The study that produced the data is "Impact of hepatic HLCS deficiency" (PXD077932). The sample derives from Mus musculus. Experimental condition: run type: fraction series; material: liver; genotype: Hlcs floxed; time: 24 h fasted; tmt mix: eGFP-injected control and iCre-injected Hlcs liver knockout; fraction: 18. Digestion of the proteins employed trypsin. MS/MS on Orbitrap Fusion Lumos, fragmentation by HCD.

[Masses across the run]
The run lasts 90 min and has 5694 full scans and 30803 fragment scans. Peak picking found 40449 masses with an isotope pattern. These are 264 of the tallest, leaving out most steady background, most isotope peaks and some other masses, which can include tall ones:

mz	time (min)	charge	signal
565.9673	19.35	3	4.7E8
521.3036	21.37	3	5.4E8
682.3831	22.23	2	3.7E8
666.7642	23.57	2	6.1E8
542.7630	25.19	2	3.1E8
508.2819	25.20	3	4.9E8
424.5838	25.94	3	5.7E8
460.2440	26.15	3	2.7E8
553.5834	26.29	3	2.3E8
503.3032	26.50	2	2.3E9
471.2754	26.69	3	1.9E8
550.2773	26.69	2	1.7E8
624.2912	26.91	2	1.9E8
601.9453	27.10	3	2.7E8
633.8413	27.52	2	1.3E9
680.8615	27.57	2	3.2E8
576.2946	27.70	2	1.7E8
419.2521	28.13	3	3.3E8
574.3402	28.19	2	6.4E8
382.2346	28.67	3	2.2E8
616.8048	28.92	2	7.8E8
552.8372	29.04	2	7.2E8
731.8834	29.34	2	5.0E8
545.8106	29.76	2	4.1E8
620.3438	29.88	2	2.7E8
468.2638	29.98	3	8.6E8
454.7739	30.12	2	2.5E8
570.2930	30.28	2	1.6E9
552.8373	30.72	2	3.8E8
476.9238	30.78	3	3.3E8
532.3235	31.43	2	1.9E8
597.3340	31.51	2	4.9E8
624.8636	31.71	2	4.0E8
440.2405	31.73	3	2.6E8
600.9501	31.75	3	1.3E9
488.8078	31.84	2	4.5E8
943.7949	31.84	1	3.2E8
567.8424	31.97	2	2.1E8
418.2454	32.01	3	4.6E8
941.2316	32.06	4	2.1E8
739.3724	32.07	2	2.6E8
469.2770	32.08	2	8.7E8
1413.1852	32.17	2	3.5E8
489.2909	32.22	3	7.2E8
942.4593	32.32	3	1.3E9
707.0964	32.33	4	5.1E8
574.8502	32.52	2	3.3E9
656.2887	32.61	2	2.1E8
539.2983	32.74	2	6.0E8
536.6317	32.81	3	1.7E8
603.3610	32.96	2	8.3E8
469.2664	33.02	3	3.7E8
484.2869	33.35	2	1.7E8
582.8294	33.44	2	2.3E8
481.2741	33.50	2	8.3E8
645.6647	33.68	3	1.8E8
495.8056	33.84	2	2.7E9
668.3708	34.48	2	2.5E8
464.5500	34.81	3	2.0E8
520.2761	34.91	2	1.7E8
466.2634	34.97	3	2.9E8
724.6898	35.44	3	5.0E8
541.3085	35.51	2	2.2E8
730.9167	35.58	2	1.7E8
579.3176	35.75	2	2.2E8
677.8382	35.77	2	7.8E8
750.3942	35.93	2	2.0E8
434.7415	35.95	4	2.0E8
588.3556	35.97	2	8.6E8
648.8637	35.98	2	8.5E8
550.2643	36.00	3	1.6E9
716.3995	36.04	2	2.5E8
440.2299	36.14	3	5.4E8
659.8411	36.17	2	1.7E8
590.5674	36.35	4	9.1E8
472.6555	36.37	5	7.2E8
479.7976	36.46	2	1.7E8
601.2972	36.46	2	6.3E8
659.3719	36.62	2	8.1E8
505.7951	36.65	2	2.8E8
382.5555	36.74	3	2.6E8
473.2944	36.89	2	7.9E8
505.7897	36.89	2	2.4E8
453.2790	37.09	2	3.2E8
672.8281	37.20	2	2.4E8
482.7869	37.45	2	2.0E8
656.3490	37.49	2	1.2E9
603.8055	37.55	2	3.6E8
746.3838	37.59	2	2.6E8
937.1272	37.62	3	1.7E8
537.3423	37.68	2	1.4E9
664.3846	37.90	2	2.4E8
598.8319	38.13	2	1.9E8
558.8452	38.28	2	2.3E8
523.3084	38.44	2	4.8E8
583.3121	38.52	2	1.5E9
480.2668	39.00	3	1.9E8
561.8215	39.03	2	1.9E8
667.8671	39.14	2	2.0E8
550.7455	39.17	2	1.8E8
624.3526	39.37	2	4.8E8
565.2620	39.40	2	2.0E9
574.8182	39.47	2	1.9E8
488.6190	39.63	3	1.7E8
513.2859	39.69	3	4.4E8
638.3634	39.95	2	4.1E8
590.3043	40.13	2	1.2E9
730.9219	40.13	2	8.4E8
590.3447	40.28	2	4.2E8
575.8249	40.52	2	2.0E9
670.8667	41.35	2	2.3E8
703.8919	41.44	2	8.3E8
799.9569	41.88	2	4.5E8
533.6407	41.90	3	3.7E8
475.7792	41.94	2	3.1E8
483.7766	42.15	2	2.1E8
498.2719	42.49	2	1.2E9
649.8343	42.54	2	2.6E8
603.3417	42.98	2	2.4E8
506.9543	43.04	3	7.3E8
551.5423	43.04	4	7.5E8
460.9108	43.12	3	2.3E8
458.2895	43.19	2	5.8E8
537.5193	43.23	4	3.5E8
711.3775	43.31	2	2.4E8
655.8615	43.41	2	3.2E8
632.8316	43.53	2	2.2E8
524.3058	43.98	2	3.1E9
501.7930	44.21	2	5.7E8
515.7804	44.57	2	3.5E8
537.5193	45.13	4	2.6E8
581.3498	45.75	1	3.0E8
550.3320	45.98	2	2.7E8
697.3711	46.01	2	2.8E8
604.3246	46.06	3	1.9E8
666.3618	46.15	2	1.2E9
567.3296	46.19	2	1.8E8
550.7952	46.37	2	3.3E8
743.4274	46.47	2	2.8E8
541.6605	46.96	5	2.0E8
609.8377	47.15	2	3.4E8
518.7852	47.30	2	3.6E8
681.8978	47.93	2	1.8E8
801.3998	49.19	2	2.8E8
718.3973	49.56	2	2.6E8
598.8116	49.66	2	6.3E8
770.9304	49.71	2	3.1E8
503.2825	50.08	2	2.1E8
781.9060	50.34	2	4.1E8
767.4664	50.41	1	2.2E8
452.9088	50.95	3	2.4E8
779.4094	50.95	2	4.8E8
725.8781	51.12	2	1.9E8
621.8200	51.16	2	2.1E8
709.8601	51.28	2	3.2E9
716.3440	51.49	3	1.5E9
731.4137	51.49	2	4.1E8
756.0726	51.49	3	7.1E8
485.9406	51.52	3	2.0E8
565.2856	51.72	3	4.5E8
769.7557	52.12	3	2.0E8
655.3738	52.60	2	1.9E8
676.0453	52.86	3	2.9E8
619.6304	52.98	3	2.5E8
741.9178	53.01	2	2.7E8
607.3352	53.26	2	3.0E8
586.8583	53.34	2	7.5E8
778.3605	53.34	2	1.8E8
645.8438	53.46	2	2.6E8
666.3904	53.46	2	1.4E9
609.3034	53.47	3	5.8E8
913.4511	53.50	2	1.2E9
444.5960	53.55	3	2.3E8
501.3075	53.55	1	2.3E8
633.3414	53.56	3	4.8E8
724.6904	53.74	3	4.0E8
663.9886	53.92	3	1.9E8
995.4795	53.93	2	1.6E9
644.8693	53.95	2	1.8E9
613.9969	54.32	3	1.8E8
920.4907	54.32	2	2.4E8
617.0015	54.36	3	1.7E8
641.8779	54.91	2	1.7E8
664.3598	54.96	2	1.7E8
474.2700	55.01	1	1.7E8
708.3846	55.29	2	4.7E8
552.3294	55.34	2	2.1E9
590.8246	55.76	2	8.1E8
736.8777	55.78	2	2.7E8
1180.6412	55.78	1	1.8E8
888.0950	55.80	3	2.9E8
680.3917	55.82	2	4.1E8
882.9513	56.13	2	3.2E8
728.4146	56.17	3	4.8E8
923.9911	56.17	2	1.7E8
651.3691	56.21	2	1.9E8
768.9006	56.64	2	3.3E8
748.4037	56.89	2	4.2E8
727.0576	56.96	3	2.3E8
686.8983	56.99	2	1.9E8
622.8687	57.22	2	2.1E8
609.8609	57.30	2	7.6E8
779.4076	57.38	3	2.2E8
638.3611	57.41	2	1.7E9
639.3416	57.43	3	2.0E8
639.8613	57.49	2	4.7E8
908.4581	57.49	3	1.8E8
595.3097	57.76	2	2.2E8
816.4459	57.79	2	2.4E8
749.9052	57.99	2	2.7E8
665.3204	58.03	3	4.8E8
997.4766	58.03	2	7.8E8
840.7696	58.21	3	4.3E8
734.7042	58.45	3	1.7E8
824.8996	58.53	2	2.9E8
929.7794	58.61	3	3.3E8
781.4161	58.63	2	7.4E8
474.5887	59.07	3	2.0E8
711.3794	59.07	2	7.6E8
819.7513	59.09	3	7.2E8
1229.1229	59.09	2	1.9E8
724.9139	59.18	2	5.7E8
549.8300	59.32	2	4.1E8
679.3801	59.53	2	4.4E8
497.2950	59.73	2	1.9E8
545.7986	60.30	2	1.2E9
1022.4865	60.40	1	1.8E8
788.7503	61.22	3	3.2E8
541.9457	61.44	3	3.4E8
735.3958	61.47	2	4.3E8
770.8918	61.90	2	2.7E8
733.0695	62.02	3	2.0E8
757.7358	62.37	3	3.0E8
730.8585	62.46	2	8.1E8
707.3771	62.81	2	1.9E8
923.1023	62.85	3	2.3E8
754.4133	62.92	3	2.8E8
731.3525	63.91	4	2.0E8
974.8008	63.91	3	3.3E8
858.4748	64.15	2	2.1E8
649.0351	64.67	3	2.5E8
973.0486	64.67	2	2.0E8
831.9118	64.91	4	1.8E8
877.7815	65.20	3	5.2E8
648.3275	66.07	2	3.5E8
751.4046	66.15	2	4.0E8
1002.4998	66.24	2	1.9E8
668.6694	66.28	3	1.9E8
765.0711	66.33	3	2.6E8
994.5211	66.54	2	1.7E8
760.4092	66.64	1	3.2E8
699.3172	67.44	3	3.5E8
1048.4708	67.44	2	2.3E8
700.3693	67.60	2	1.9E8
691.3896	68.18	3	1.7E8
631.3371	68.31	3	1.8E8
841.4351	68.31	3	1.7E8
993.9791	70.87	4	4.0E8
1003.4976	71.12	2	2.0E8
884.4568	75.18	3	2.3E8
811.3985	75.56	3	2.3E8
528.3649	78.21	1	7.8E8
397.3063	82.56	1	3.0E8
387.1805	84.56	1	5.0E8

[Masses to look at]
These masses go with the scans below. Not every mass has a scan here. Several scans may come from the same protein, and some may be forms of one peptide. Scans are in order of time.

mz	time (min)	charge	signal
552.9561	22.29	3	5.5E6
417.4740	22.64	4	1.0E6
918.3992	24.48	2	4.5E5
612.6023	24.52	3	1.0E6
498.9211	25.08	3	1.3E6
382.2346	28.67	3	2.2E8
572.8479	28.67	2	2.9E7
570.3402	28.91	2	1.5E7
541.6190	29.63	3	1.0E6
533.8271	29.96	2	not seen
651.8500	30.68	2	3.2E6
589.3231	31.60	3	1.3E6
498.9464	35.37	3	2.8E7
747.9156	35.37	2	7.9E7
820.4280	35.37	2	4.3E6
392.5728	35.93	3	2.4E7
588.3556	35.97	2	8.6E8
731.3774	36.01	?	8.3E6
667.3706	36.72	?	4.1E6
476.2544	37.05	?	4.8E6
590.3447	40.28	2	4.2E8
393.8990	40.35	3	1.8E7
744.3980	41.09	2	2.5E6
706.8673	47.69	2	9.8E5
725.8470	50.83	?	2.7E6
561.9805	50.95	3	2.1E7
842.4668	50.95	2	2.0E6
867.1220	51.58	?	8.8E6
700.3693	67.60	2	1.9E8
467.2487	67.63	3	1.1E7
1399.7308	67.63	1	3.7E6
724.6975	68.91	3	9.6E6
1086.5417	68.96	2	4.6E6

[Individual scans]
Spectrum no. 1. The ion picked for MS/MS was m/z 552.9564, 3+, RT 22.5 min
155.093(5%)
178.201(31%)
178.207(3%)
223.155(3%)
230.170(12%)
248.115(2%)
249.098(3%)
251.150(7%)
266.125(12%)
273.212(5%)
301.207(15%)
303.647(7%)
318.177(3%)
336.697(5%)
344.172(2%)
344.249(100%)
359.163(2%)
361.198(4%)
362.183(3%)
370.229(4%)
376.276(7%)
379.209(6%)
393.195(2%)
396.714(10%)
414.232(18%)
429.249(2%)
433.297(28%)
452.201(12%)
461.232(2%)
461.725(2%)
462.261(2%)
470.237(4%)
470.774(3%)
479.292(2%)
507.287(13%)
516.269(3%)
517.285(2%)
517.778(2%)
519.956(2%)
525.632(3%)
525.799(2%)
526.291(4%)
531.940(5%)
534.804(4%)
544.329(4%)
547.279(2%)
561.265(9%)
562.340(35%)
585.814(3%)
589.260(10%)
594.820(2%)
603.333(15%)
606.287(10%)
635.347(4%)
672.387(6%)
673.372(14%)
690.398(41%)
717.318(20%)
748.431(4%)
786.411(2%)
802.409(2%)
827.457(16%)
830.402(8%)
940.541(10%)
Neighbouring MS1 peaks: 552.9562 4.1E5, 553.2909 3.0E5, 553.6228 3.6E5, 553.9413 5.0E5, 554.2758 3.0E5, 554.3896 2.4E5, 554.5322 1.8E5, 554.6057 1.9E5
Peptide matches:
1. [+229.1629]-AC[+47.9847]HQLHQEGK[+229.1629] (prob. 90%)
Source protein: Aflatoxin B1 aldehyde reductase member 2 (Akr7a2, Q8CG76)
Peak annotations: 376.28 y1 | 433.30 y2 | 562.34 y3 | 690.40 y4 | 827.46 y5 | 414.23 y5++ | 940.54 y6 | 470.77 y6++ | 534.80 y7++ | 603.33 y8++ | 301.21 b1 | 452.20 b2 | 589.26 b3 | 717.32 b4 | 359.16 b4++ | 830.40 b5 | 544.33 y3-H2O | 672.39 y4-H2O | 673.37 y4-NH3 | 336.70 y4-H2O++ | 462.26 y6-NH3++ | 525.80 y7-H2O++ | 526.29 y7-NH3++ | 594.82 y8-NH3++ | 273.21 a1 | 561.27 a3 | 802.41 a5 | 547.28 parent-NH3+++ | 223.16 int. LH-CO | 251.15 int. LH | 266.13 int. HQ | 379.21 int. HQL | 516.27 int. HQLH | 230.17 tag ion

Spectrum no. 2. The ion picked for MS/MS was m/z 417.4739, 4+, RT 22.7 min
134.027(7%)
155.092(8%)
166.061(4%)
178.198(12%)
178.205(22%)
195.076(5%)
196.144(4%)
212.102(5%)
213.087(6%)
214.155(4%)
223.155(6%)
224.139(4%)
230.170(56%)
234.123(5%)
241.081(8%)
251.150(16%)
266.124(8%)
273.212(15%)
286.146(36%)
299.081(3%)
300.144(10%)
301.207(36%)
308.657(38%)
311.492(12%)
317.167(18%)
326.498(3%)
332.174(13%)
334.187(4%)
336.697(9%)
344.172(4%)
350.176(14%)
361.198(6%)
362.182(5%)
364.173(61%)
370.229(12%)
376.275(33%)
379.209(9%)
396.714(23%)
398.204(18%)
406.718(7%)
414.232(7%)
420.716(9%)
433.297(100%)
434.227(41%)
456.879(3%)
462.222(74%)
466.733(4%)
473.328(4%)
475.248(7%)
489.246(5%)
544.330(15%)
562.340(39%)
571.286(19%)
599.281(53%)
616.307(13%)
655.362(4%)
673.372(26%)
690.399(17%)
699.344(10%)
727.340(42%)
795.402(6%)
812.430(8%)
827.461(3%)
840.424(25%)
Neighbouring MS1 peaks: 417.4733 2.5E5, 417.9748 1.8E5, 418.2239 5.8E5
Peptide matches: no peptide assigned

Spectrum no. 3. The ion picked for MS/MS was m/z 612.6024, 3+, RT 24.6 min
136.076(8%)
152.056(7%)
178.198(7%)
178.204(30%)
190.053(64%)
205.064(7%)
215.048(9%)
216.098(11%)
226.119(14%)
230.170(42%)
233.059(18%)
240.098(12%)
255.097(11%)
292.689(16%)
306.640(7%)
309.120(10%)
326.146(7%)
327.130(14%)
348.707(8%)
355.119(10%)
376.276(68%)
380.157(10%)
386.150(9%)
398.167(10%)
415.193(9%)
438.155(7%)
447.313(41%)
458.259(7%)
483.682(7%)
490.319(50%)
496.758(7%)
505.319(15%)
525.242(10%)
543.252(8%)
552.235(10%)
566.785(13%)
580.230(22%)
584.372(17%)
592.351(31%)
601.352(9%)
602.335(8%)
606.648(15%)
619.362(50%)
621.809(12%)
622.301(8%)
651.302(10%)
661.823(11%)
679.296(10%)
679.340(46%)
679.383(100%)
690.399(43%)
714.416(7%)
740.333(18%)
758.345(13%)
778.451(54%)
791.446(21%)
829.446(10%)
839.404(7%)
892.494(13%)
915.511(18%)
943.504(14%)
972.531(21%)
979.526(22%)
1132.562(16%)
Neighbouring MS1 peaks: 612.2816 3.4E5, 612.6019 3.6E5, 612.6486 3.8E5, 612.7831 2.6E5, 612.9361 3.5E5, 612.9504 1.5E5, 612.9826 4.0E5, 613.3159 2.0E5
Peptide matches:
1. [+42.0106]-M[+15.9949]EC[+57.0215]PQC[+57.0215]GHVSSEK[+229.1629] (prob. 99%)
Source protein: E3 ubiquitin-protein ligase RNF213 (Rnf213, E9Q555)
Peak annotations: 376.28 y1 | 505.32 y2 | 592.35 y3 | 679.38 y4 | 778.45 y5 | 915.51 y6 | 458.26 y6++ | 972.53 y7 | 1132.56 y8 | 566.79 y8++ | 679.34 y10++ | 190.05 b1 | 621.81 y9-H2O++ | 622.30 y9-NH3++ | 255.10 b2-CH4SO | 355.12 int. C[+57.0215]GH | 386.15 int. C[+57.0215]PQ | 580.23 int. PQC[+57.0215]GH | 679.30 int. PQC[+57.0215]GHV | 230.17 tag ion

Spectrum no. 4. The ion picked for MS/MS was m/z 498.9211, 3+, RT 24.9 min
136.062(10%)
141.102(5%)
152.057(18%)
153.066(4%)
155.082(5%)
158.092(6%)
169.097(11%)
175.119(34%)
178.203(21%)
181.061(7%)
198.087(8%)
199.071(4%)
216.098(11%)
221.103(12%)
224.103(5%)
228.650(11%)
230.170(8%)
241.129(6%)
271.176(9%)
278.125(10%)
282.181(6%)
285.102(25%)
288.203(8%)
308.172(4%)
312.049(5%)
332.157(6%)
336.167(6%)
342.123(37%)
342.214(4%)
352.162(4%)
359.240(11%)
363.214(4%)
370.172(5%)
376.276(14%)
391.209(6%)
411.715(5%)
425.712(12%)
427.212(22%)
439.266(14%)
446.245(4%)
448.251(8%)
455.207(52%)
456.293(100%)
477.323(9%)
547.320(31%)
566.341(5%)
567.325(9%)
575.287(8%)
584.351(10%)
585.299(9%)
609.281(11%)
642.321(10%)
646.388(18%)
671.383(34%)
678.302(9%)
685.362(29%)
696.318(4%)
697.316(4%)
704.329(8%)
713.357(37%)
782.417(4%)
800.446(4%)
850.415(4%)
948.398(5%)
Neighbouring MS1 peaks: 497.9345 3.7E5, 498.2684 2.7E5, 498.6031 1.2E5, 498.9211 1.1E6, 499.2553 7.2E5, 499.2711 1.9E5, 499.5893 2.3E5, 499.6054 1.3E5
Peptide matches:
1. M[+15.9949]HGLPGSQSQPALR (prob. 90%)
2. MH[+15.9949]GLPGSQSQPALR (prob. 5%)
Source protein: Ubiquitin-like modifier-activating enzyme 7 (Uba7, Q9DBK7)
Peak annotations for the leading candidate: 175.12 y1 | 288.20 y2 | 359.24 y3 | 456.29 y4 | 228.65 y4++ | 584.35 y5 | 671.38 y6 | 285.10 b2 | 342.12 b3 | 455.21 b4 | 609.28 b6 | 696.32 b7 | 158.09 y1-NH3 | 271.18 y2-NH3 | 342.21 y3-NH3 | 439.27 y4-NH3 | 567.33 y5-NH3 | 782.42 y7-NH3 | 221.10 b2-CH4SO | 278.13 b3-CH4SO | 391.21 b4-CH4SO | 678.30 b7-H2O | 427.21 a4 | 141.10 int. PA-CO | 155.08 int. PG | 169.10 int. PA | 198.09 int. SQ-H2O | 216.10 int. SQ | 282.18 int. PAL | 308.17 int. HGL | 370.17 int. PGSQ

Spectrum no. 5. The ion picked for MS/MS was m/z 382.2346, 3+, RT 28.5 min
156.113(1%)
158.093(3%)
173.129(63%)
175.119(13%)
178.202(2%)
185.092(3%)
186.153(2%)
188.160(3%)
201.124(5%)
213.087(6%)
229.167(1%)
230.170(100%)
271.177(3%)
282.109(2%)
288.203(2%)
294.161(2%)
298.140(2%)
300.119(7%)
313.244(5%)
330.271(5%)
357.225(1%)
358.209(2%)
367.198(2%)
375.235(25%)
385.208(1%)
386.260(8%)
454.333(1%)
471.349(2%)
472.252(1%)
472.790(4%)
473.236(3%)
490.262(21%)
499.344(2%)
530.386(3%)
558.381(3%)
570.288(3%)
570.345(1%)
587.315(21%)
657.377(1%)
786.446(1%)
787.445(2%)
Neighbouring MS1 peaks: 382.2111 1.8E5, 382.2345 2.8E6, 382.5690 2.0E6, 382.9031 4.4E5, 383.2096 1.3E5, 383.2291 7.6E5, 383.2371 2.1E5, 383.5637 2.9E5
Peptide matches:
1. SLK[+229.1629]PDSIR (prob. 99%)
Source protein: Aflatoxin B1 aldehyde reductase member 2 (Akr7a2, Q8CG76)
Peak annotations: 175.12 y1 | 288.20 y2 | 375.24 y3 | 490.26 y4 | 587.32 y5 | 294.16 y5++ | 472.79 y6++ | 201.12 b2 | 558.38 b3 | 158.09 y1-NH3 | 271.18 y2-NH3 | 357.23 y3-H2O | 358.21 y3-NH3 | 472.25 y4-H2O | 473.24 y4-NH3 | 570.29 y5-NH3 | 173.13 a2 | 530.39 a3 | 185.09 int. PD-CO | 213.09 int. PD | 282.11 int. PDS-H2O | 300.12 int. PDS | 471.35 int. LK[+229.1629] | 570.35 int. K[+229.1629]PD | 657.38 int. K[+229.1629]PDS | 230.17 tag ion

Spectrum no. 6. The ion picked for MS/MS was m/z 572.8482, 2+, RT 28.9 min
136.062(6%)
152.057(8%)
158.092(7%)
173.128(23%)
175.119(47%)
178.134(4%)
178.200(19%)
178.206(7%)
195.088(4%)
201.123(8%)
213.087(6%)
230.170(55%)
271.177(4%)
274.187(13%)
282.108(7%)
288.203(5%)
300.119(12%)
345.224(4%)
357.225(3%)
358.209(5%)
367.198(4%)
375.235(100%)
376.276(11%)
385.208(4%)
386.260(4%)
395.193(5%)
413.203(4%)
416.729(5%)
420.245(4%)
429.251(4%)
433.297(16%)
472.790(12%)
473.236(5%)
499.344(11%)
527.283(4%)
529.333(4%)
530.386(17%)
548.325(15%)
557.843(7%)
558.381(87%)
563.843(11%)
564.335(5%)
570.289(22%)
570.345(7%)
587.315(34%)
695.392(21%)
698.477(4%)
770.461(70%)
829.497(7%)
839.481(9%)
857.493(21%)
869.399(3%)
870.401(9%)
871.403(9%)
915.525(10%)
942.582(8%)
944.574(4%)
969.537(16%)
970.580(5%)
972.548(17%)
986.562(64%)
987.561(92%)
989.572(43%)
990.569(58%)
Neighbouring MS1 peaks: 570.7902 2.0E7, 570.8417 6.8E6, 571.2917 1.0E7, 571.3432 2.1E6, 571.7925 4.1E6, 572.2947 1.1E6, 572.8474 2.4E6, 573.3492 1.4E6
Same neutral mass as scan 5, in a different charge state and at about the same time. Shared peaks include that scan's b2, b3, y1, y2, y3, y5 and y6++.
Peptide matches:
1. SLK[+229.1629]PDSIR (prob. 99%)
Source protein: Aflatoxin B1 aldehyde reductase member 2 (Akr7a2, Q8CG76)
Peak annotations: 175.12 y1 | 288.20 y2 | 375.24 y3 | 587.32 y5 | 944.57 y6 | 472.79 y6++ | 529.33 y7++ | 201.12 b2 | 558.38 b3 | 770.46 b5 | 857.49 b6 | 429.25 b6++ | 970.58 b7 | 158.09 y1-NH3 | 271.18 y2-NH3 | 357.23 y3-H2O | 358.21 y3-NH3 | 473.24 y4-NH3 | 570.29 y5-NH3 | 839.48 b6-H2O | 420.25 b6-H2O++ | 173.13 a2 | 530.39 a3 | 829.50 a6 | 942.58 a7 | 563.84 parent-H2O++ | 564.34 parent-NH3++ | 213.09 int. PD | 282.11 int. PDS-H2O | 300.12 int. PDS | 413.20 int. PDSI | 570.35 int. K[+229.1629]PD | 230.17 tag ion

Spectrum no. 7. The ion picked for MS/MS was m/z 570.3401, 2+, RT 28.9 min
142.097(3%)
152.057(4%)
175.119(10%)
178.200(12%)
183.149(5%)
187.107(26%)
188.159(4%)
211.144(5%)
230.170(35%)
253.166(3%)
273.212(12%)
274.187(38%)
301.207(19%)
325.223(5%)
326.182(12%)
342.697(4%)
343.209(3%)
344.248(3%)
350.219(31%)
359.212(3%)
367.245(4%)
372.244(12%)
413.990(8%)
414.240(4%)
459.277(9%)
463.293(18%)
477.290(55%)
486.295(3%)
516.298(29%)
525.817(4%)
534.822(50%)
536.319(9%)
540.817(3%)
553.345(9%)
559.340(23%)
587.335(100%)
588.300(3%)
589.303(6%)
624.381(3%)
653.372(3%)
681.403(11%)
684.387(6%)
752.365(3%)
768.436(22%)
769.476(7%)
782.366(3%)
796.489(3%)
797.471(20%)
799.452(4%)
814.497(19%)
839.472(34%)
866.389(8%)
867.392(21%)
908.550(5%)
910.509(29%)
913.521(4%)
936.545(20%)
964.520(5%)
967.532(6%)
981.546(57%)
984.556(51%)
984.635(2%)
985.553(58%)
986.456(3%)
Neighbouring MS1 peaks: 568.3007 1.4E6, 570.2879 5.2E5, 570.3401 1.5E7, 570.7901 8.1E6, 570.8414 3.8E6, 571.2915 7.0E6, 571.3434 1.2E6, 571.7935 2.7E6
Peptide matches:
1. [+229.1629]-AASGAPLRPA (prob. 99%)
Source protein: Aflatoxin B1 aldehyde reductase member 2 (Akr7a2, Q8CG76)
Peak annotations: 187.11 y2 | 343.21 y3 | 553.35 y5 | 624.38 y6 | 681.40 y7 | 768.44 y8 | 839.47 y9 | 301.21 b1 | 372.24 b2 | 459.28 b3 | 516.30 b4 | 587.34 b5 | 684.39 b6 | 797.47 b7 | 477.29 b8++ | 525.82 b9++ | 326.18 y3-NH3 | 536.32 y5-NH3 | 936.55 b8-NH3 | 273.21 a1 | 344.25 a2 | 559.34 a5 | 769.48 a7 | 183.15 int. PL-CO | 211.14 int. PL | 367.25 int. PLR | 230.17 tag ion

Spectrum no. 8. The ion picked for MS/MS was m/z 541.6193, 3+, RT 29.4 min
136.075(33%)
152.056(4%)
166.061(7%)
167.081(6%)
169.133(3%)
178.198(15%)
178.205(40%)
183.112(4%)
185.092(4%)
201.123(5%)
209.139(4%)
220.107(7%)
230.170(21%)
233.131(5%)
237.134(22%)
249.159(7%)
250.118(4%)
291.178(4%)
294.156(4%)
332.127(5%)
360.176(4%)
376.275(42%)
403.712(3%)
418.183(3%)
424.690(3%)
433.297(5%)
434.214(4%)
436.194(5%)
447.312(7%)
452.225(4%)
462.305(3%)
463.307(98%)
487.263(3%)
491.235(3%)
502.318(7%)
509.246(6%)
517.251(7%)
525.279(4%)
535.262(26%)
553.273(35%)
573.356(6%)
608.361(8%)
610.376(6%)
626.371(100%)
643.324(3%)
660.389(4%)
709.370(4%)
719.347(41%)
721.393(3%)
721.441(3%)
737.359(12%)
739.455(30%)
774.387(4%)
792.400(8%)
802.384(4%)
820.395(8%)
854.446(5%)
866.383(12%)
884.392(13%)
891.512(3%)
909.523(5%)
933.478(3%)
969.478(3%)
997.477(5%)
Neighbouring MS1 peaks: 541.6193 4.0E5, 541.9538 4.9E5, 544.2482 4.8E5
Peptide matches:
1. VHGGTTPSM[+15.9949]IYSK[+229.1629] (prob. 99%)
Source protein: E3 ubiquitin-protein ligase RNF213 (Rnf213, E9Q555)
Peak annotations: 376.28 y1 | 463.31 y2 | 626.37 y3 | 739.46 y4 | 487.26 y6++ | 237.13 b2 | 294.16 b3 | 452.23 b5 | 553.27 b6 | 737.36 b8 | 884.39 b9 | 997.48 b10 | 608.36 y3-H2O | 721.44 y4-H2O | 909.52 y6-CH4SO | 434.21 b5-H2O | 535.26 b6-H2O | 719.35 b8-H2O | 360.18 b8-H2O++ | 820.40 b9-CH4SO | 866.38 b9-H2O | 933.48 b10-CH4SO | 209.14 a2 | 525.28 a6 | 969.48 a10 | 167.08 int. PS-H2O | 185.09 int. PS | 332.13 int. PSM[+15.9949] | 136.08 imm(Y) | 230.17 tag ion

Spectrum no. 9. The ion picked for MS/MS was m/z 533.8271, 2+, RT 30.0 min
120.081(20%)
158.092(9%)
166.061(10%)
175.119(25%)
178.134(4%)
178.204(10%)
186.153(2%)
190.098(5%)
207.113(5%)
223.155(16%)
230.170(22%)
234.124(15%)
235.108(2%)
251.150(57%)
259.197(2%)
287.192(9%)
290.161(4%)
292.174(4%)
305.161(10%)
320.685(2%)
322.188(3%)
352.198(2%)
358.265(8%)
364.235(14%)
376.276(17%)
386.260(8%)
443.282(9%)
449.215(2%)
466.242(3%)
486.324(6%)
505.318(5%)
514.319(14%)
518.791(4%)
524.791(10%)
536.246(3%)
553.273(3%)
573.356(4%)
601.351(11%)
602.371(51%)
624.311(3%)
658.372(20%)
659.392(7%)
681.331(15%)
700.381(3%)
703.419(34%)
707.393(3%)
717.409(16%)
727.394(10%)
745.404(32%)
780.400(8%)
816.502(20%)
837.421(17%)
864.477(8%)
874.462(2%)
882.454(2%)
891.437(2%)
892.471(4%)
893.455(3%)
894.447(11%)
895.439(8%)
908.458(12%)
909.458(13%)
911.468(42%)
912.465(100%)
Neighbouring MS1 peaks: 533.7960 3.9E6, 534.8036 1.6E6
Peptide matches:
1. LHITPEK[+229.1629] (prob. 98%)
Source protein: Phosphatidylinositol-3-phosphatase SAC1 (Sacm1l, Q9EP69)
Peak annotations: 376.28 y1 | 505.32 y2 | 602.37 y3 | 703.42 y4 | 816.50 y5 | 251.15 b2 | 364.24 b3 | 358.27 y1-H2O | 223.16 a2 | 352.20 int. HIT | 230.17 tag ion

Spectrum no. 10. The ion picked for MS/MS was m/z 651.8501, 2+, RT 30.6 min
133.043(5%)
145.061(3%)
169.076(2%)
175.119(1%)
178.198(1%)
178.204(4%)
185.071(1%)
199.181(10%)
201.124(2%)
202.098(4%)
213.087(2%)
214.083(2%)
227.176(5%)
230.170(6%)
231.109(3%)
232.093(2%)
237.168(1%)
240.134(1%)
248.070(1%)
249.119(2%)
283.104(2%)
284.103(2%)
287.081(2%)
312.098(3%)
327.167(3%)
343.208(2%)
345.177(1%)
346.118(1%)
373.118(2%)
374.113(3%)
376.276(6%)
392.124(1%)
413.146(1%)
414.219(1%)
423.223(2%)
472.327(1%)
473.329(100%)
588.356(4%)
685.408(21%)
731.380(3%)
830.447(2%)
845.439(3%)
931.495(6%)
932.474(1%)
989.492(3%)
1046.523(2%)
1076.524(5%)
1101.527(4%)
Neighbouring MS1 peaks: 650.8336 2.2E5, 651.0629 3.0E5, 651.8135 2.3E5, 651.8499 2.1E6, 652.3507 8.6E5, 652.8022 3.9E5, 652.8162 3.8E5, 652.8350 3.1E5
Peptide matches:
1. ILSGSC[+57.0215]PDPK[+229.1629] (prob. 99%)
Source protein: Deubiquitinating protein VCPIP1 (Vcpip1, Q8CDG3)
Peak annotations: 376.28 y1 | 473.33 y2 | 588.36 y3 | 685.41 y4 | 845.44 y5 | 423.22 y5++ | 932.47 y6 | 989.49 y7 | 1076.52 y8 | 227.18 b2 | 414.22 y5-H2O++ | 199.18 a2 | 145.06 int. SG | 201.12 int. LS | 213.09 int. PD | 214.08 int. SGS-H2O | 232.09 int. SGS | 248.07 int. SC[+57.0215] | 345.18 int. LSGS | 373.12 int. C[+57.0215]PD | 392.12 int. SGSC[+57.0215] | 133.04 imm(C(cam)) | 230.17 tag ion

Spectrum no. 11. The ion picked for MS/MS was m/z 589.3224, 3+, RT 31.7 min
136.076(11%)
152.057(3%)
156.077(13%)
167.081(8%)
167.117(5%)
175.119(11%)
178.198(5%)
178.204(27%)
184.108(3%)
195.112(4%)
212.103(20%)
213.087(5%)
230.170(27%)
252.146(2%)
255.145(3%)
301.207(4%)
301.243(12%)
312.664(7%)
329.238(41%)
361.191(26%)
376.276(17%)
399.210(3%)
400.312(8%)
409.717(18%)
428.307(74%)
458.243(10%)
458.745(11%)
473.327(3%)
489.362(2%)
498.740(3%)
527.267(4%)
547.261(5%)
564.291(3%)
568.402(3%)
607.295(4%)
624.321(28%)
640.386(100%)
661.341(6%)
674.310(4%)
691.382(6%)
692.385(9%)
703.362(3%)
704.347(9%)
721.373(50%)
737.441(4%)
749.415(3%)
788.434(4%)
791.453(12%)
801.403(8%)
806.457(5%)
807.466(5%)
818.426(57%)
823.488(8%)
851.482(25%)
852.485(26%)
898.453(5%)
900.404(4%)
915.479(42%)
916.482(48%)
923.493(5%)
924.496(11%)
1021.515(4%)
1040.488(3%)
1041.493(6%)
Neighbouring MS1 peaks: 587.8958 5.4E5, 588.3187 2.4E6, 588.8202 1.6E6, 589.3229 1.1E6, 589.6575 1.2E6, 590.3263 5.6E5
Peptide matches:
1. [+229.1629]-VVPDPNPPPPQSHR (prob. 99%)
Source protein: ERBB receptor feedback inhibitor 1 (Errfi1, Q99JZ7)
Peak annotations: 175.12 y1 | 399.21 y3 | 527.27 y4 | 624.32 y5 | 312.66 y5++ | 721.37 y6 | 361.19 y6++ | 818.43 y7 | 409.72 y7++ | 915.48 y8 | 458.24 y8++ | 329.24 b1 | 428.31 b2 | 640.39 b4 | 737.44 b5 | 851.48 b6 | 607.30 y5-NH3 | 703.36 y6-H2O | 704.35 y6-NH3 | 801.40 y7-NH3 | 898.45 y8-NH3 | 301.24 a1 | 400.31 a2 | 823.49 a6 | 167.12 int. PP-CO | 184.11 int. PN-CO | 195.11 int. PP | 212.10 int. PN | 213.09 int. PD | 547.26 int. PPQSH | 230.17 tag ion | 852.49 b6 M+1 | 916.48 y8 M+1

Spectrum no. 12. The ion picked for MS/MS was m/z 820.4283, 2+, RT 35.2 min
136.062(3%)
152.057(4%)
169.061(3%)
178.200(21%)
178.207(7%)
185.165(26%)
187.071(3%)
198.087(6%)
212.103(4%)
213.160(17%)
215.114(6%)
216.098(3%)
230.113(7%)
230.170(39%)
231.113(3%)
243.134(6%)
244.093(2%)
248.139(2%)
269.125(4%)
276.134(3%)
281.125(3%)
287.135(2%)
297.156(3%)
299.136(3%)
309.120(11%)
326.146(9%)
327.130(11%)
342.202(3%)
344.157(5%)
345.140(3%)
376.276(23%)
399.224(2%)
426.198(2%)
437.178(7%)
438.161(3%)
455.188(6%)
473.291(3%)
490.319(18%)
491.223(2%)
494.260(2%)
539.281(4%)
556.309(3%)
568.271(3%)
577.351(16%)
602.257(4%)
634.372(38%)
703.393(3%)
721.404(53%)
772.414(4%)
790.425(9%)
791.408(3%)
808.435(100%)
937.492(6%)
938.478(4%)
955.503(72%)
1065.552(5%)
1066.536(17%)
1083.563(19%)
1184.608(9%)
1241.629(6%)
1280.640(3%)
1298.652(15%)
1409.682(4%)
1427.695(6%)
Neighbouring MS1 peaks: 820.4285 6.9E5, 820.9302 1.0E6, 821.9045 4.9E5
Peptide matches:
1. VLEGGTQFSSGSNK[+229.1629] (prob. 99%)
Source protein: Ubiquitin-like modifier-activating enzyme 7 (Uba7, Q9DBK7)
Peak annotations: 376.28 y1 | 490.32 y2 | 577.35 y3 | 634.37 y4 | 721.40 y5 | 808.44 y6 | 955.50 y7 | 1083.56 y8 | 1184.61 y9 | 1241.63 y10 | 1298.65 y11 | 1427.70 y12 | 213.16 b2 | 342.20 b3 | 399.22 b4 | 473.29 y2-NH3 | 703.39 y5-H2O | 790.43 y6-H2O | 791.41 y6-NH3 | 937.49 y7-H2O | 938.48 y7-NH3 | 1065.55 y8-H2O | 1066.54 y8-NH3 | 1280.64 y11-H2O | 1409.68 y12-H2O | 539.28 b6-H2O | 185.17 a2 | 169.06 int. EG-H2O | 187.07 int. EG | 198.09 int. GGT-H2O | 212.10 int. TQ-H2O | 216.10 int. GGT | 230.11 int. TQ | 243.13 int. LE | 244.09 int. EGG | 248.14 int. QF-CO | 269.13 int. GTQ-H2O | 276.13 int. QF | 287.14 int. GTQ | 344.16 int. GGTQ | 345.14 int. EGGT | 230.17 tag ion

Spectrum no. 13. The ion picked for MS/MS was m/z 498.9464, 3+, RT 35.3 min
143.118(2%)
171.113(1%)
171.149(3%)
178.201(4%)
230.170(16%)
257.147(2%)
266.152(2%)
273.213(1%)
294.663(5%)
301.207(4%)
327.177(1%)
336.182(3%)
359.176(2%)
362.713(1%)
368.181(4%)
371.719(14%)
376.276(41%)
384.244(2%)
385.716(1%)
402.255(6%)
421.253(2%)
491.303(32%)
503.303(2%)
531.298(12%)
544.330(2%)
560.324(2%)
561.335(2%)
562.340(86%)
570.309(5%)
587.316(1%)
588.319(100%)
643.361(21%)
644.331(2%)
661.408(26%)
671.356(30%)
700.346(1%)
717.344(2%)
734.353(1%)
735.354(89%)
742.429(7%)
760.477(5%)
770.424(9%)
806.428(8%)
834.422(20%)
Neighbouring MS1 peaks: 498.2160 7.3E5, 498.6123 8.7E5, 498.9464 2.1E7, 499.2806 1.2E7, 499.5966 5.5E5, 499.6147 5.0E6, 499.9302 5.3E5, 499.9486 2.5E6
Peptide matches:
1. [+229.1629]-ATEGM[+15.9949]VVADK[+229.1629] (prob. 99%)
Source protein: Proteasome subunit beta type-7 (Psmb7, P70195)
Peak annotations: 376.28 y1 | 491.30 y2 | 562.34 y3 | 661.41 y4 | 760.48 y5 | 301.21 b1 | 402.26 b2 | 531.30 b3 | 588.32 b4 | 735.35 b5 | 834.42 b6 | 544.33 y3-H2O | 384.24 b2-H2O | 570.31 b4-H2O | 671.36 b5-CH4SO | 717.34 b5-H2O | 770.42 b6-CH4SO | 273.21 a1 | 503.30 a3 | 560.32 a4 | 806.43 a6 | 143.12 int. VA-CO | 171.11 int. VA | 230.17 tag ion

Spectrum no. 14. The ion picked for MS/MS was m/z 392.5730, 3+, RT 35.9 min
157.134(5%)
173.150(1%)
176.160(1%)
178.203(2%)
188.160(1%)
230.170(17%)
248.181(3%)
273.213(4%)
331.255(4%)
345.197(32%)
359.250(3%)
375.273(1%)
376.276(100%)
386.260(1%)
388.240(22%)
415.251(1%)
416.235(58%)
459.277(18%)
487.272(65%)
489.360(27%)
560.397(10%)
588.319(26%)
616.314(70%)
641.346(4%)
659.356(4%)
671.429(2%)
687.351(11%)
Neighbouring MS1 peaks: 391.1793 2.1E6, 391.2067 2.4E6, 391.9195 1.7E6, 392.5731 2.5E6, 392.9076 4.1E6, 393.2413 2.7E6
Peptide matches:
1. [+229.1629]-DAAEAIK[+229.1629] (prob. 99%)
Source protein: Isocitrate dehydrogenase [NADP] cytoplasmic (Idh1, O88844)
Peak annotations: 376.28 y1 | 489.36 y2 | 560.40 y3 | 345.20 b1 | 416.24 b2 | 487.27 b3 | 616.31 b4 | 687.35 b5 | 359.25 y1-NH3 | 671.43 y4-H2O | 388.24 a2 | 459.28 a3 | 588.32 a4 | 659.36 a5 | 230.17 tag ion

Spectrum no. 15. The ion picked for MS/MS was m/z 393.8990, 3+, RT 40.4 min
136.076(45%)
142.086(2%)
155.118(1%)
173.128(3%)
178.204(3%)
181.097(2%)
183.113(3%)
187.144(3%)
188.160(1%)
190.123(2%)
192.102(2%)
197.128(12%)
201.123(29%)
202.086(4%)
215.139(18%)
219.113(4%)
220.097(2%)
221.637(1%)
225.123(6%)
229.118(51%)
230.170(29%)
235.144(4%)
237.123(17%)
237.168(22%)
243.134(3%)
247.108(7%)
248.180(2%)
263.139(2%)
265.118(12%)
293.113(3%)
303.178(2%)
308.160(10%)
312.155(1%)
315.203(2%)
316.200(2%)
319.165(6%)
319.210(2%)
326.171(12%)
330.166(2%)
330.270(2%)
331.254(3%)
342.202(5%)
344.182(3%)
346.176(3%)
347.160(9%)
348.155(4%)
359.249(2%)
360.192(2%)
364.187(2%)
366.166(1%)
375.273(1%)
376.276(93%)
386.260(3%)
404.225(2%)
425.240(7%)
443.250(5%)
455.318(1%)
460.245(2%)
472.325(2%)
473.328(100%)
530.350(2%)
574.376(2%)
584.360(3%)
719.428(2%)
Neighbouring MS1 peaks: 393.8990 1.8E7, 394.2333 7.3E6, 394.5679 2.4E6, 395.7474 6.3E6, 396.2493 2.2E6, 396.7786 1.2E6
Peptide matches:
1. VEITYTPK[+229.1629] (prob. 99%)
Source protein: Isocitrate dehydrogenase [NADP] cytoplasmic (Idh1, O88844)
Peak annotations: 376.28 y1 | 473.33 y2 | 237.17 y2++ | 574.38 y3 | 229.12 b2 | 342.20 b3 | 443.25 b4 | 359.25 y1-NH3 | 455.32 y2-H2O | 719.43 y4-H2O | 425.24 b4-H2O | 201.12 a2 | 187.14 int. IT-CO | 197.13 int. IT-H2O | 215.14 int. IT | 225.12 int. EI-H2O | 237.12 int. TY-CO | 243.13 int. EI | 247.11 int. TY-H2O | 265.12 int. TY | 326.17 int. EIT-H2O | 344.18 int. EIT | 348.16 int. TYT-H2O | 366.17 int. TYT | 136.08 imm(Y) | 230.17 tag ion

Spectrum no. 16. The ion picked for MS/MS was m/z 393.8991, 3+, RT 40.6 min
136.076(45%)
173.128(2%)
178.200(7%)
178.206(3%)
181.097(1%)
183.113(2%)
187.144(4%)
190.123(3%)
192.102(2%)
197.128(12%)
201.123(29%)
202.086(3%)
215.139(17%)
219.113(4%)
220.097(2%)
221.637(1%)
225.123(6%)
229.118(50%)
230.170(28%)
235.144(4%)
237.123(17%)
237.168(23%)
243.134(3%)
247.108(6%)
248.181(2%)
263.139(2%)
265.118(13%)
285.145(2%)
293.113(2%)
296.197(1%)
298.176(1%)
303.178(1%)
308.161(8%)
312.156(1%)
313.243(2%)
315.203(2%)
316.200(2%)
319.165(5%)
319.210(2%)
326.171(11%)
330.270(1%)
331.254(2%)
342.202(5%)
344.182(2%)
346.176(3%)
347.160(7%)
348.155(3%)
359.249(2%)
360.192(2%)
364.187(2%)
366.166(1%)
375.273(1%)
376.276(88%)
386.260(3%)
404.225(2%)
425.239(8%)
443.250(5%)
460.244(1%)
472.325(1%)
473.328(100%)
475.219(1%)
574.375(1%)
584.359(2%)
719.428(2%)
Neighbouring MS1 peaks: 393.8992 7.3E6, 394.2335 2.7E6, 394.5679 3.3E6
The same precursor as scan 15 and at about the same time. The peaks in common include scan 15's b2, b3, b4, y1, y2, y2++ and y3.
Peptide matches:
1. VEITYTPK[+229.1629] (prob. 99%)
Source protein: Isocitrate dehydrogenase [NADP] cytoplasmic (Idh1, O88844)
Peak annotations: 376.28 y1 | 473.33 y2 | 237.17 y2++ | 574.38 y3 | 229.12 b2 | 342.20 b3 | 443.25 b4 | 359.25 y1-NH3 | 719.43 y4-H2O | 425.24 b4-H2O | 201.12 a2 | 187.14 int. IT-CO | 197.13 int. IT-H2O | 215.14 int. IT | 225.12 int. EI-H2O | 237.12 int. TY-CO | 243.13 int. EI | 247.11 int. TY-H2O | 265.12 int. TY | 326.17 int. EIT-H2O | 344.18 int. EIT | 348.16 int. TYT-H2O | 366.17 int. TYT | 136.08 imm(Y) | 230.17 tag ion

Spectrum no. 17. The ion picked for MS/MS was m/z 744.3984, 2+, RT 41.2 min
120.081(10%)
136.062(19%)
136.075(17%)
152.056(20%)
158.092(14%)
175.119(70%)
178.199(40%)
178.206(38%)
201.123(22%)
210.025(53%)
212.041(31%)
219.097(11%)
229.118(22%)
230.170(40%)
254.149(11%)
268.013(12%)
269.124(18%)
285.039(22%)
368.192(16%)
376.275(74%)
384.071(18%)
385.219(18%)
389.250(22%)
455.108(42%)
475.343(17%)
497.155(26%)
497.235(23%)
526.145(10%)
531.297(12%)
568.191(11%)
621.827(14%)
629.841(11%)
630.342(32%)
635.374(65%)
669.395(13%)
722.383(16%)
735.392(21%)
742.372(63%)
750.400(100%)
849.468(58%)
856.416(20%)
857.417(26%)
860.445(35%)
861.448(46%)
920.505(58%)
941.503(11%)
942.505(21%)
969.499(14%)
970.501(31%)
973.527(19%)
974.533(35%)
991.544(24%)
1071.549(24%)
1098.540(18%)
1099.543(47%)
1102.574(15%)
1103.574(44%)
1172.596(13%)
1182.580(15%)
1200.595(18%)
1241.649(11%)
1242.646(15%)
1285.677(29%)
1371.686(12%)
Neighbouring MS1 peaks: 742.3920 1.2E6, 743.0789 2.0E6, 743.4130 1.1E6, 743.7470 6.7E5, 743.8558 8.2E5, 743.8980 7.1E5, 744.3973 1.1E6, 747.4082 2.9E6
Peptide matches: no confident match

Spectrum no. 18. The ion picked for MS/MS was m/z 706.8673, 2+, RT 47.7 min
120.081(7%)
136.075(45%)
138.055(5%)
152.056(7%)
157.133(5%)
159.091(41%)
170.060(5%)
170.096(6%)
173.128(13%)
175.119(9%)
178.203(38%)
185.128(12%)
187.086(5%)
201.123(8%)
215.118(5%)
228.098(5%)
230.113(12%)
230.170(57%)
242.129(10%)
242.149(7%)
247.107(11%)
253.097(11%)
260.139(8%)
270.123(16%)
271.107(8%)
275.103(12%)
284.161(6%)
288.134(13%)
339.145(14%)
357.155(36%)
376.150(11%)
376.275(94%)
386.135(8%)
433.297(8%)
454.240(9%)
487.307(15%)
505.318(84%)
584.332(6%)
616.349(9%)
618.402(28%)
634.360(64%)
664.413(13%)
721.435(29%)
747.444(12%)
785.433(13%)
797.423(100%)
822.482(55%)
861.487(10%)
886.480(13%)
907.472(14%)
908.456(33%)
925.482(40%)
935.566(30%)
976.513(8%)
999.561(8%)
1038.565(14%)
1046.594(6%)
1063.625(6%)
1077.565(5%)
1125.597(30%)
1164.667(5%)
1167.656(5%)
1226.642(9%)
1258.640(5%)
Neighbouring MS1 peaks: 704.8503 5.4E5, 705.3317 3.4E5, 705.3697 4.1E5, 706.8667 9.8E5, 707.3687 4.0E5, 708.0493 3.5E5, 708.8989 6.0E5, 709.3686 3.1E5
Peptide matches:
1. WTSLQYEEK[+229.1629] (prob. 99%)
Source protein: E3 ubiquitin-protein ligase RNF213 (Rnf213, E9Q555)
Peak annotations: 376.28 y1 | 505.32 y2 | 634.36 y3 | 797.42 y4 | 925.48 y5 | 1038.57 y6 | 1125.60 y7 | 1226.64 y8 | 288.13 b2 | 487.31 y2-H2O | 616.35 y3-H2O | 907.47 y5-H2O | 908.46 y5-NH3 | 454.24 y5-H2O++ | 270.12 b2-H2O | 357.16 b3-H2O | 260.14 a2 | 173.13 int. SL-CO | 201.12 int. SL | 242.15 int. LQ | 136.08 imm(Y) | 159.09 imm(W) | 230.17 tag ion

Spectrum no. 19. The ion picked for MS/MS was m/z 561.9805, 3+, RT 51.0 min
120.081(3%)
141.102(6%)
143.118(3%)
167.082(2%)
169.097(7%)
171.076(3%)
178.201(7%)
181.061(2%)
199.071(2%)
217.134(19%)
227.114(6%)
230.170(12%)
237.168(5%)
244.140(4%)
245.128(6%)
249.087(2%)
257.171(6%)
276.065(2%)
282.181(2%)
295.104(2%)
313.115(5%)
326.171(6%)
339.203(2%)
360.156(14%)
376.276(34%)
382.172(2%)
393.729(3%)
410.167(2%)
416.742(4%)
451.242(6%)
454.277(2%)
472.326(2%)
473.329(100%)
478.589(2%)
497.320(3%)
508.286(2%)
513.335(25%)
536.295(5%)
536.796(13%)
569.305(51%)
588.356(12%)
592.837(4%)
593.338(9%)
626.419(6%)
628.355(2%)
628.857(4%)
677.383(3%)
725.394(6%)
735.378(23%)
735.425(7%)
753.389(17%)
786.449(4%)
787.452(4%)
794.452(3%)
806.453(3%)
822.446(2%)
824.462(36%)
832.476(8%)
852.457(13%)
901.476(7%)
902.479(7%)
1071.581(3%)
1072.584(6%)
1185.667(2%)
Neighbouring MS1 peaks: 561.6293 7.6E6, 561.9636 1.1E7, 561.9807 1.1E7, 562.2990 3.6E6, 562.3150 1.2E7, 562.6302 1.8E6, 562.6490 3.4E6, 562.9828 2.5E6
Peptide matches:
1. SRPIDPSVPFDPK[+229.1629] (prob. 99%)
Source protein: NADPH:adrenodoxin oxidoreductase, mitochondrial (Fdxr, Q61578)
Peak annotations: 376.28 y1 | 473.33 y2 | 237.17 y2++ | 588.36 y3 | 735.43 y4 | 832.48 y5 | 416.74 y5++ | 244.14 b2 | 454.28 b4 | 569.31 b5 | 753.39 b7 | 852.46 b8 | 227.11 b2-NH3 | 735.38 b7-H2O | 725.39 a7 | 824.46 a8 | 217.13 int. PF-CO | 245.13 int. PF | 326.17 int. PID | 360.16 int. PFD | 120.08 imm(F) | 230.17 tag ion

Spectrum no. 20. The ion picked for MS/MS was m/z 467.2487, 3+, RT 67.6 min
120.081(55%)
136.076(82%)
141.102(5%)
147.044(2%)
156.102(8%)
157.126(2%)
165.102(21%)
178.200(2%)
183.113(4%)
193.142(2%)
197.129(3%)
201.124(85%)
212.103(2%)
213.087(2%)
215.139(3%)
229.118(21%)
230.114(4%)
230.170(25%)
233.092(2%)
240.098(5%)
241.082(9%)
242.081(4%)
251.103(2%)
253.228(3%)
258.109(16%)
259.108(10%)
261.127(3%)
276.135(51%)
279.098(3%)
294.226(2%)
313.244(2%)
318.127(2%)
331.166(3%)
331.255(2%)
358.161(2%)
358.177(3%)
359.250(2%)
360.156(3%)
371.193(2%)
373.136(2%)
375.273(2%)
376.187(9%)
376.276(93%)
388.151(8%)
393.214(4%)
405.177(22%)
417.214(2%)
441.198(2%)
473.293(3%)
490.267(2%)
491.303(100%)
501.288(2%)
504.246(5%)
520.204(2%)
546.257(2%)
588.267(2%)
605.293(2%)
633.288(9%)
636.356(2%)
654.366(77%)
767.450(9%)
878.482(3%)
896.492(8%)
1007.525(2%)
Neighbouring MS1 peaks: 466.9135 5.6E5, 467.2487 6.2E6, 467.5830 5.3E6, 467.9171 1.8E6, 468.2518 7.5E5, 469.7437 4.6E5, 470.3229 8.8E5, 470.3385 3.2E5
Peptide matches:
1. DIFQEIYDK[+229.1629] (prob. 99%)
Source protein: Isocitrate dehydrogenase [NADP] cytoplasmic (Idh1, O88844)
Peak annotations: 376.28 y1 | 491.30 y2 | 654.37 y3 | 767.45 y4 | 896.49 y5 | 229.12 b2 | 376.19 b3 | 504.25 b4 | 633.29 b5 | 359.25 y1-NH3 | 473.29 y2-H2O | 636.36 y3-H2O | 878.48 y5-H2O | 1007.53 y6-NH3 | 358.18 b3-H2O | 201.12 a2 | 605.29 a5 | 230.11 int. QE-CO | 240.10 int. QE-H2O | 251.10 int. YD-CO | 258.11 int. QE | 276.14 int. FQ | 279.10 int. YD | 371.19 int. QEI | 405.18 int. FQE | 120.08 imm(F) | 136.08 imm(Y) | 230.17 tag ion

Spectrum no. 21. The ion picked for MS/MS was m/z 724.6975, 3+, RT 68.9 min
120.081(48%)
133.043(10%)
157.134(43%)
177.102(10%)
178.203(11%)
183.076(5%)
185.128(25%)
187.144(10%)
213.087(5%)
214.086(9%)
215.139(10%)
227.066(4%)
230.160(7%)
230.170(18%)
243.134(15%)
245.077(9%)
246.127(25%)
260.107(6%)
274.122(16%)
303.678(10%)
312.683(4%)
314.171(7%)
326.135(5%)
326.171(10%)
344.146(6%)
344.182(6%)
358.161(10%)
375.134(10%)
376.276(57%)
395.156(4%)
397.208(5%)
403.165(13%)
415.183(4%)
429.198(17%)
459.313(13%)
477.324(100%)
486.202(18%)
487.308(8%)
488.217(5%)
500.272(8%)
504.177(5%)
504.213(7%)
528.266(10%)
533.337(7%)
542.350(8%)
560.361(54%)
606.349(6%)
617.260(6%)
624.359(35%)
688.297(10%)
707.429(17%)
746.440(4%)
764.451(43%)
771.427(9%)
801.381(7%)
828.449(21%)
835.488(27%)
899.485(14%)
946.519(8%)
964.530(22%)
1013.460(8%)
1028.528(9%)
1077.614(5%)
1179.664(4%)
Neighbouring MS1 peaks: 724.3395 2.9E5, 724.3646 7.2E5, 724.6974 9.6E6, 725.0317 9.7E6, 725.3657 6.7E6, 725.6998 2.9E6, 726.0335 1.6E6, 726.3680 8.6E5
Peptide matches:
1. ALEDVC[+57.0215]IETIEAGFM[+15.9949]TK[+229.1629] (prob. 99%)
Source protein: Isocitrate dehydrogenase [NADP] cytoplasmic (Idh1, O88844)
Peak annotations: 376.28 y1 | 477.32 y2 | 624.36 y3 | 312.68 y3++ | 771.43 y4 | 828.45 y5 | 899.49 y6 | 1028.53 y7 | 185.13 b2 | 314.17 b3 | 429.20 b4 | 528.27 b5 | 688.30 b6 | 801.38 b7 | 459.31 y2-H2O | 230.16 y2-H2O++ | 560.36 y3-CH4SO | 606.35 y3-H2O | 303.68 y3-H2O++ | 707.43 y4-CH4SO | 764.45 y5-CH4SO | 835.49 y6-CH4SO | 964.53 y7-CH4SO | 1077.61 y8-CH4SO | 1013.46 b9-H2O | 157.13 a2 | 500.27 a5 | 187.14 int. TI-CO | 215.14 int. TI | 227.07 int. ED-H2O | 243.13 int. LE | 245.08 int. ED | 246.13 int. C[+57.0215]I-CO | 260.11 int. VC[+57.0215] | 274.12 int. C[+57.0215]I | 326.14 int. EDV-H2O | 326.17 int. IET-H2O | 344.15 int. EDV | 344.18 int. IET | 358.16 int. LED | 375.13 int. DVC[+57.0215] | 403.17 int. C[+57.0215]IE | 488.22 int. DVC[+57.0215]I | 504.18 int. EDVC[+57.0215] | 504.21 int. C[+57.0215]IET | 120.08 imm(F) | 133.04 imm(C(cam)) | 230.17 tag ion

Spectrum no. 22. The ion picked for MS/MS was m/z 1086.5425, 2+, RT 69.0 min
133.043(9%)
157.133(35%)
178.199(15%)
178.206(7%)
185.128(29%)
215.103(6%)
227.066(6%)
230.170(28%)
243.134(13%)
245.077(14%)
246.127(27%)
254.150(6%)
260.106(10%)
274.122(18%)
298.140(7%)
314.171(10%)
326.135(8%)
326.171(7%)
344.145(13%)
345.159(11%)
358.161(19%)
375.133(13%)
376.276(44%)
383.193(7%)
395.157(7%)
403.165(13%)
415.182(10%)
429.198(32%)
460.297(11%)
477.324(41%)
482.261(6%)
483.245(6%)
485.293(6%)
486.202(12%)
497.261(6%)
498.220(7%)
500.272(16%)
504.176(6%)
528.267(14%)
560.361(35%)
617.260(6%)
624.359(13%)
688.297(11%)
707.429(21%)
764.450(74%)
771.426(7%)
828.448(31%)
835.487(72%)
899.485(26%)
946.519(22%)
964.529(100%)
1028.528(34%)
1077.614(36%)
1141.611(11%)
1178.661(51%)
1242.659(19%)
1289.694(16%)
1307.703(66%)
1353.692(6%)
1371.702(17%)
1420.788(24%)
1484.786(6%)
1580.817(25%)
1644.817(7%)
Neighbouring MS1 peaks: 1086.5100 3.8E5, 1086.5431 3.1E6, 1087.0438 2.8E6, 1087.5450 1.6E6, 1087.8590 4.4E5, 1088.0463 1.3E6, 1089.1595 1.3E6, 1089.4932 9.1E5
The same neutral mass as scan 21, at another charge and at about the same time. Shared peaks include that scan's b6, y1, y2, y3, y4, y5, y6 and y7.
Peptide matches:
1. ALEDVC[+57.0215]IETIEAGFM[+15.9949]TK[+229.1629] (prob. 99%)
Source protein: Isocitrate dehydrogenase [NADP] cytoplasmic (Idh1, O88844)
Peak annotations: 376.28 y1 | 477.32 y2 | 624.36 y3 | 771.43 y4 | 828.45 y5 | 899.49 y6 | 1028.53 y7 | 1141.61 y8 | 1242.66 y9 | 1371.70 y10 | 1484.79 y11 | 1644.82 y12 | 185.13 b2 | 314.17 b3 | 429.20 b4 | 528.27 b5 | 688.30 b6 | 460.30 y2-NH3 | 560.36 y3-CH4SO | 707.43 y4-CH4SO | 764.45 y5-CH4SO | 835.49 y6-CH4SO | 964.53 y7-CH4SO | 1077.61 y8-CH4SO | 1178.66 y9-CH4SO | 1307.70 y10-CH4SO | 1353.69 y10-H2O | 1420.79 y11-CH4SO | 1580.82 y12-CH4SO | 157.13 a2 | 500.27 a5 | 326.14 int. EDV-H2O | 344.15 int. EDV | 358.16 int. LED | 375.13 int. DVC[+57.0215] | 403.17 int. C[+57.0215]IE | 504.18 int. EDVC[+57.0215] | 133.04 imm(C(cam)) | 230.17 tag ion

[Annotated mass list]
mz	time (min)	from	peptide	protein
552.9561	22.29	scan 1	[+229.1629]-AC[+47.9847]HQLHQEGK[+229.1629]	Akr7a2
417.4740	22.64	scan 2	not assigned	-
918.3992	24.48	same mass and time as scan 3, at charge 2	[+42.0106]-M[+15.9949]EC[+57.0215]PQC[+57.0215]GHVSSEK[+229.1629]	Rnf213
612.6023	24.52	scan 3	[+42.0106]-M[+15.9949]EC[+57.0215]PQC[+57.0215]GHVSSEK[+229.1629]	Rnf213
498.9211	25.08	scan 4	M[+15.9949]HGLPGSQSQPALR (site uncertain)	Uba7
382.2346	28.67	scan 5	SLK[+229.1629]PDSIR	Akr7a2
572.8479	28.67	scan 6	SLK[+229.1629]PDSIR	Akr7a2
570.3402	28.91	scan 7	[+229.1629]-AASGAPLRPA	Akr7a2
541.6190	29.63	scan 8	VHGGTTPSM[+15.9949]IYSK[+229.1629]	Rnf213
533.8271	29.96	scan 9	LHITPEK[+229.1629]	Sacm1l
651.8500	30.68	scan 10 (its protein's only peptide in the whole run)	ILSGSC[+57.0215]PDPK[+229.1629]	Vcpip1 (rests on one peptide)
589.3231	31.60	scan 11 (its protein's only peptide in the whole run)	[+229.1629]-VVPDPNPPPPQSHR	Errfi1 (rests on one peptide)
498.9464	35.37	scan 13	[+229.1629]-ATEGM[+15.9949]VVADK[+229.1629]	Psmb7
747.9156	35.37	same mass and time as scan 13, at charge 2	[+229.1629]-ATEGM[+15.9949]VVADK[+229.1629]	Psmb7
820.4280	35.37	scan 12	VLEGGTQFSSGSNK[+229.1629]	Uba7
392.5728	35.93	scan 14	[+229.1629]-DAAEAIK[+229.1629]	Idh1
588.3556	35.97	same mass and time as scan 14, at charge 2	[+229.1629]-DAAEAIK[+229.1629]	Idh1
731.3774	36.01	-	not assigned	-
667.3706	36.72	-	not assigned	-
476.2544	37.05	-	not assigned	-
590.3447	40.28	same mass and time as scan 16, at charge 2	VEITYTPK[+229.1629]	Idh1
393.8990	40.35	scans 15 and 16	VEITYTPK[+229.1629]	Idh1
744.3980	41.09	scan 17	not assigned	-
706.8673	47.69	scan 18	WTSLQYEEK[+229.1629]	Rnf213
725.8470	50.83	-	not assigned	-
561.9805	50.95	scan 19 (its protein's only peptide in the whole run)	SRPIDPSVPFDPK[+229.1629]	Fdxr (rests on one peptide)
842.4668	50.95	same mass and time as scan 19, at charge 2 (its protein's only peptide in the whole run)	SRPIDPSVPFDPK[+229.1629]	Fdxr (rests on one peptide)
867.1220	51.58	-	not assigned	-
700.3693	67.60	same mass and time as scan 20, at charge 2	DIFQEIYDK[+229.1629]	Idh1
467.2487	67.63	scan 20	DIFQEIYDK[+229.1629]	Idh1
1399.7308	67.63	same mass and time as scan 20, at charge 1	DIFQEIYDK[+229.1629]	Idh1
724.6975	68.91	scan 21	ALEDVC[+57.0215]IETIEAGFM[+15.9949]TK[+229.1629]	Idh1
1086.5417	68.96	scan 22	ALEDVC[+57.0215]IETIEAGFM[+15.9949]TK[+229.1629]	Idh1

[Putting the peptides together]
- Scans 1, 5, 6 and 7: 3 peptides of Aflatoxin B1 aldehyde reductase member 2 (Akr7a2, Q8CG76). These scans cover residues 38-47, 121-128 and 163-172 of its 367 residues.
- Scans 3, 8 and 18: 3 peptides of E3 ubiquitin-protein ligase RNF213 (Rnf213, E9Q555). These scans cover residues 1-13, 548-556 and 2412-2424 of its 5148 residues.
- Scans 4 and 12: 2 peptides of Ubiquitin-like modifier-activating enzyme 7 (Uba7, Q9DBK7). These scans cover residues 672-685 and 713-726 of its 977 residues.
- Scans 14, 15, 16, 20, 21 and 22: 4 peptides of Isocitrate dehydrogenase [NADP] cytoplasmic (Idh1, O88844). These scans cover residues 59-65, 152-159, 225-233 and 358-374 of its 414 residues.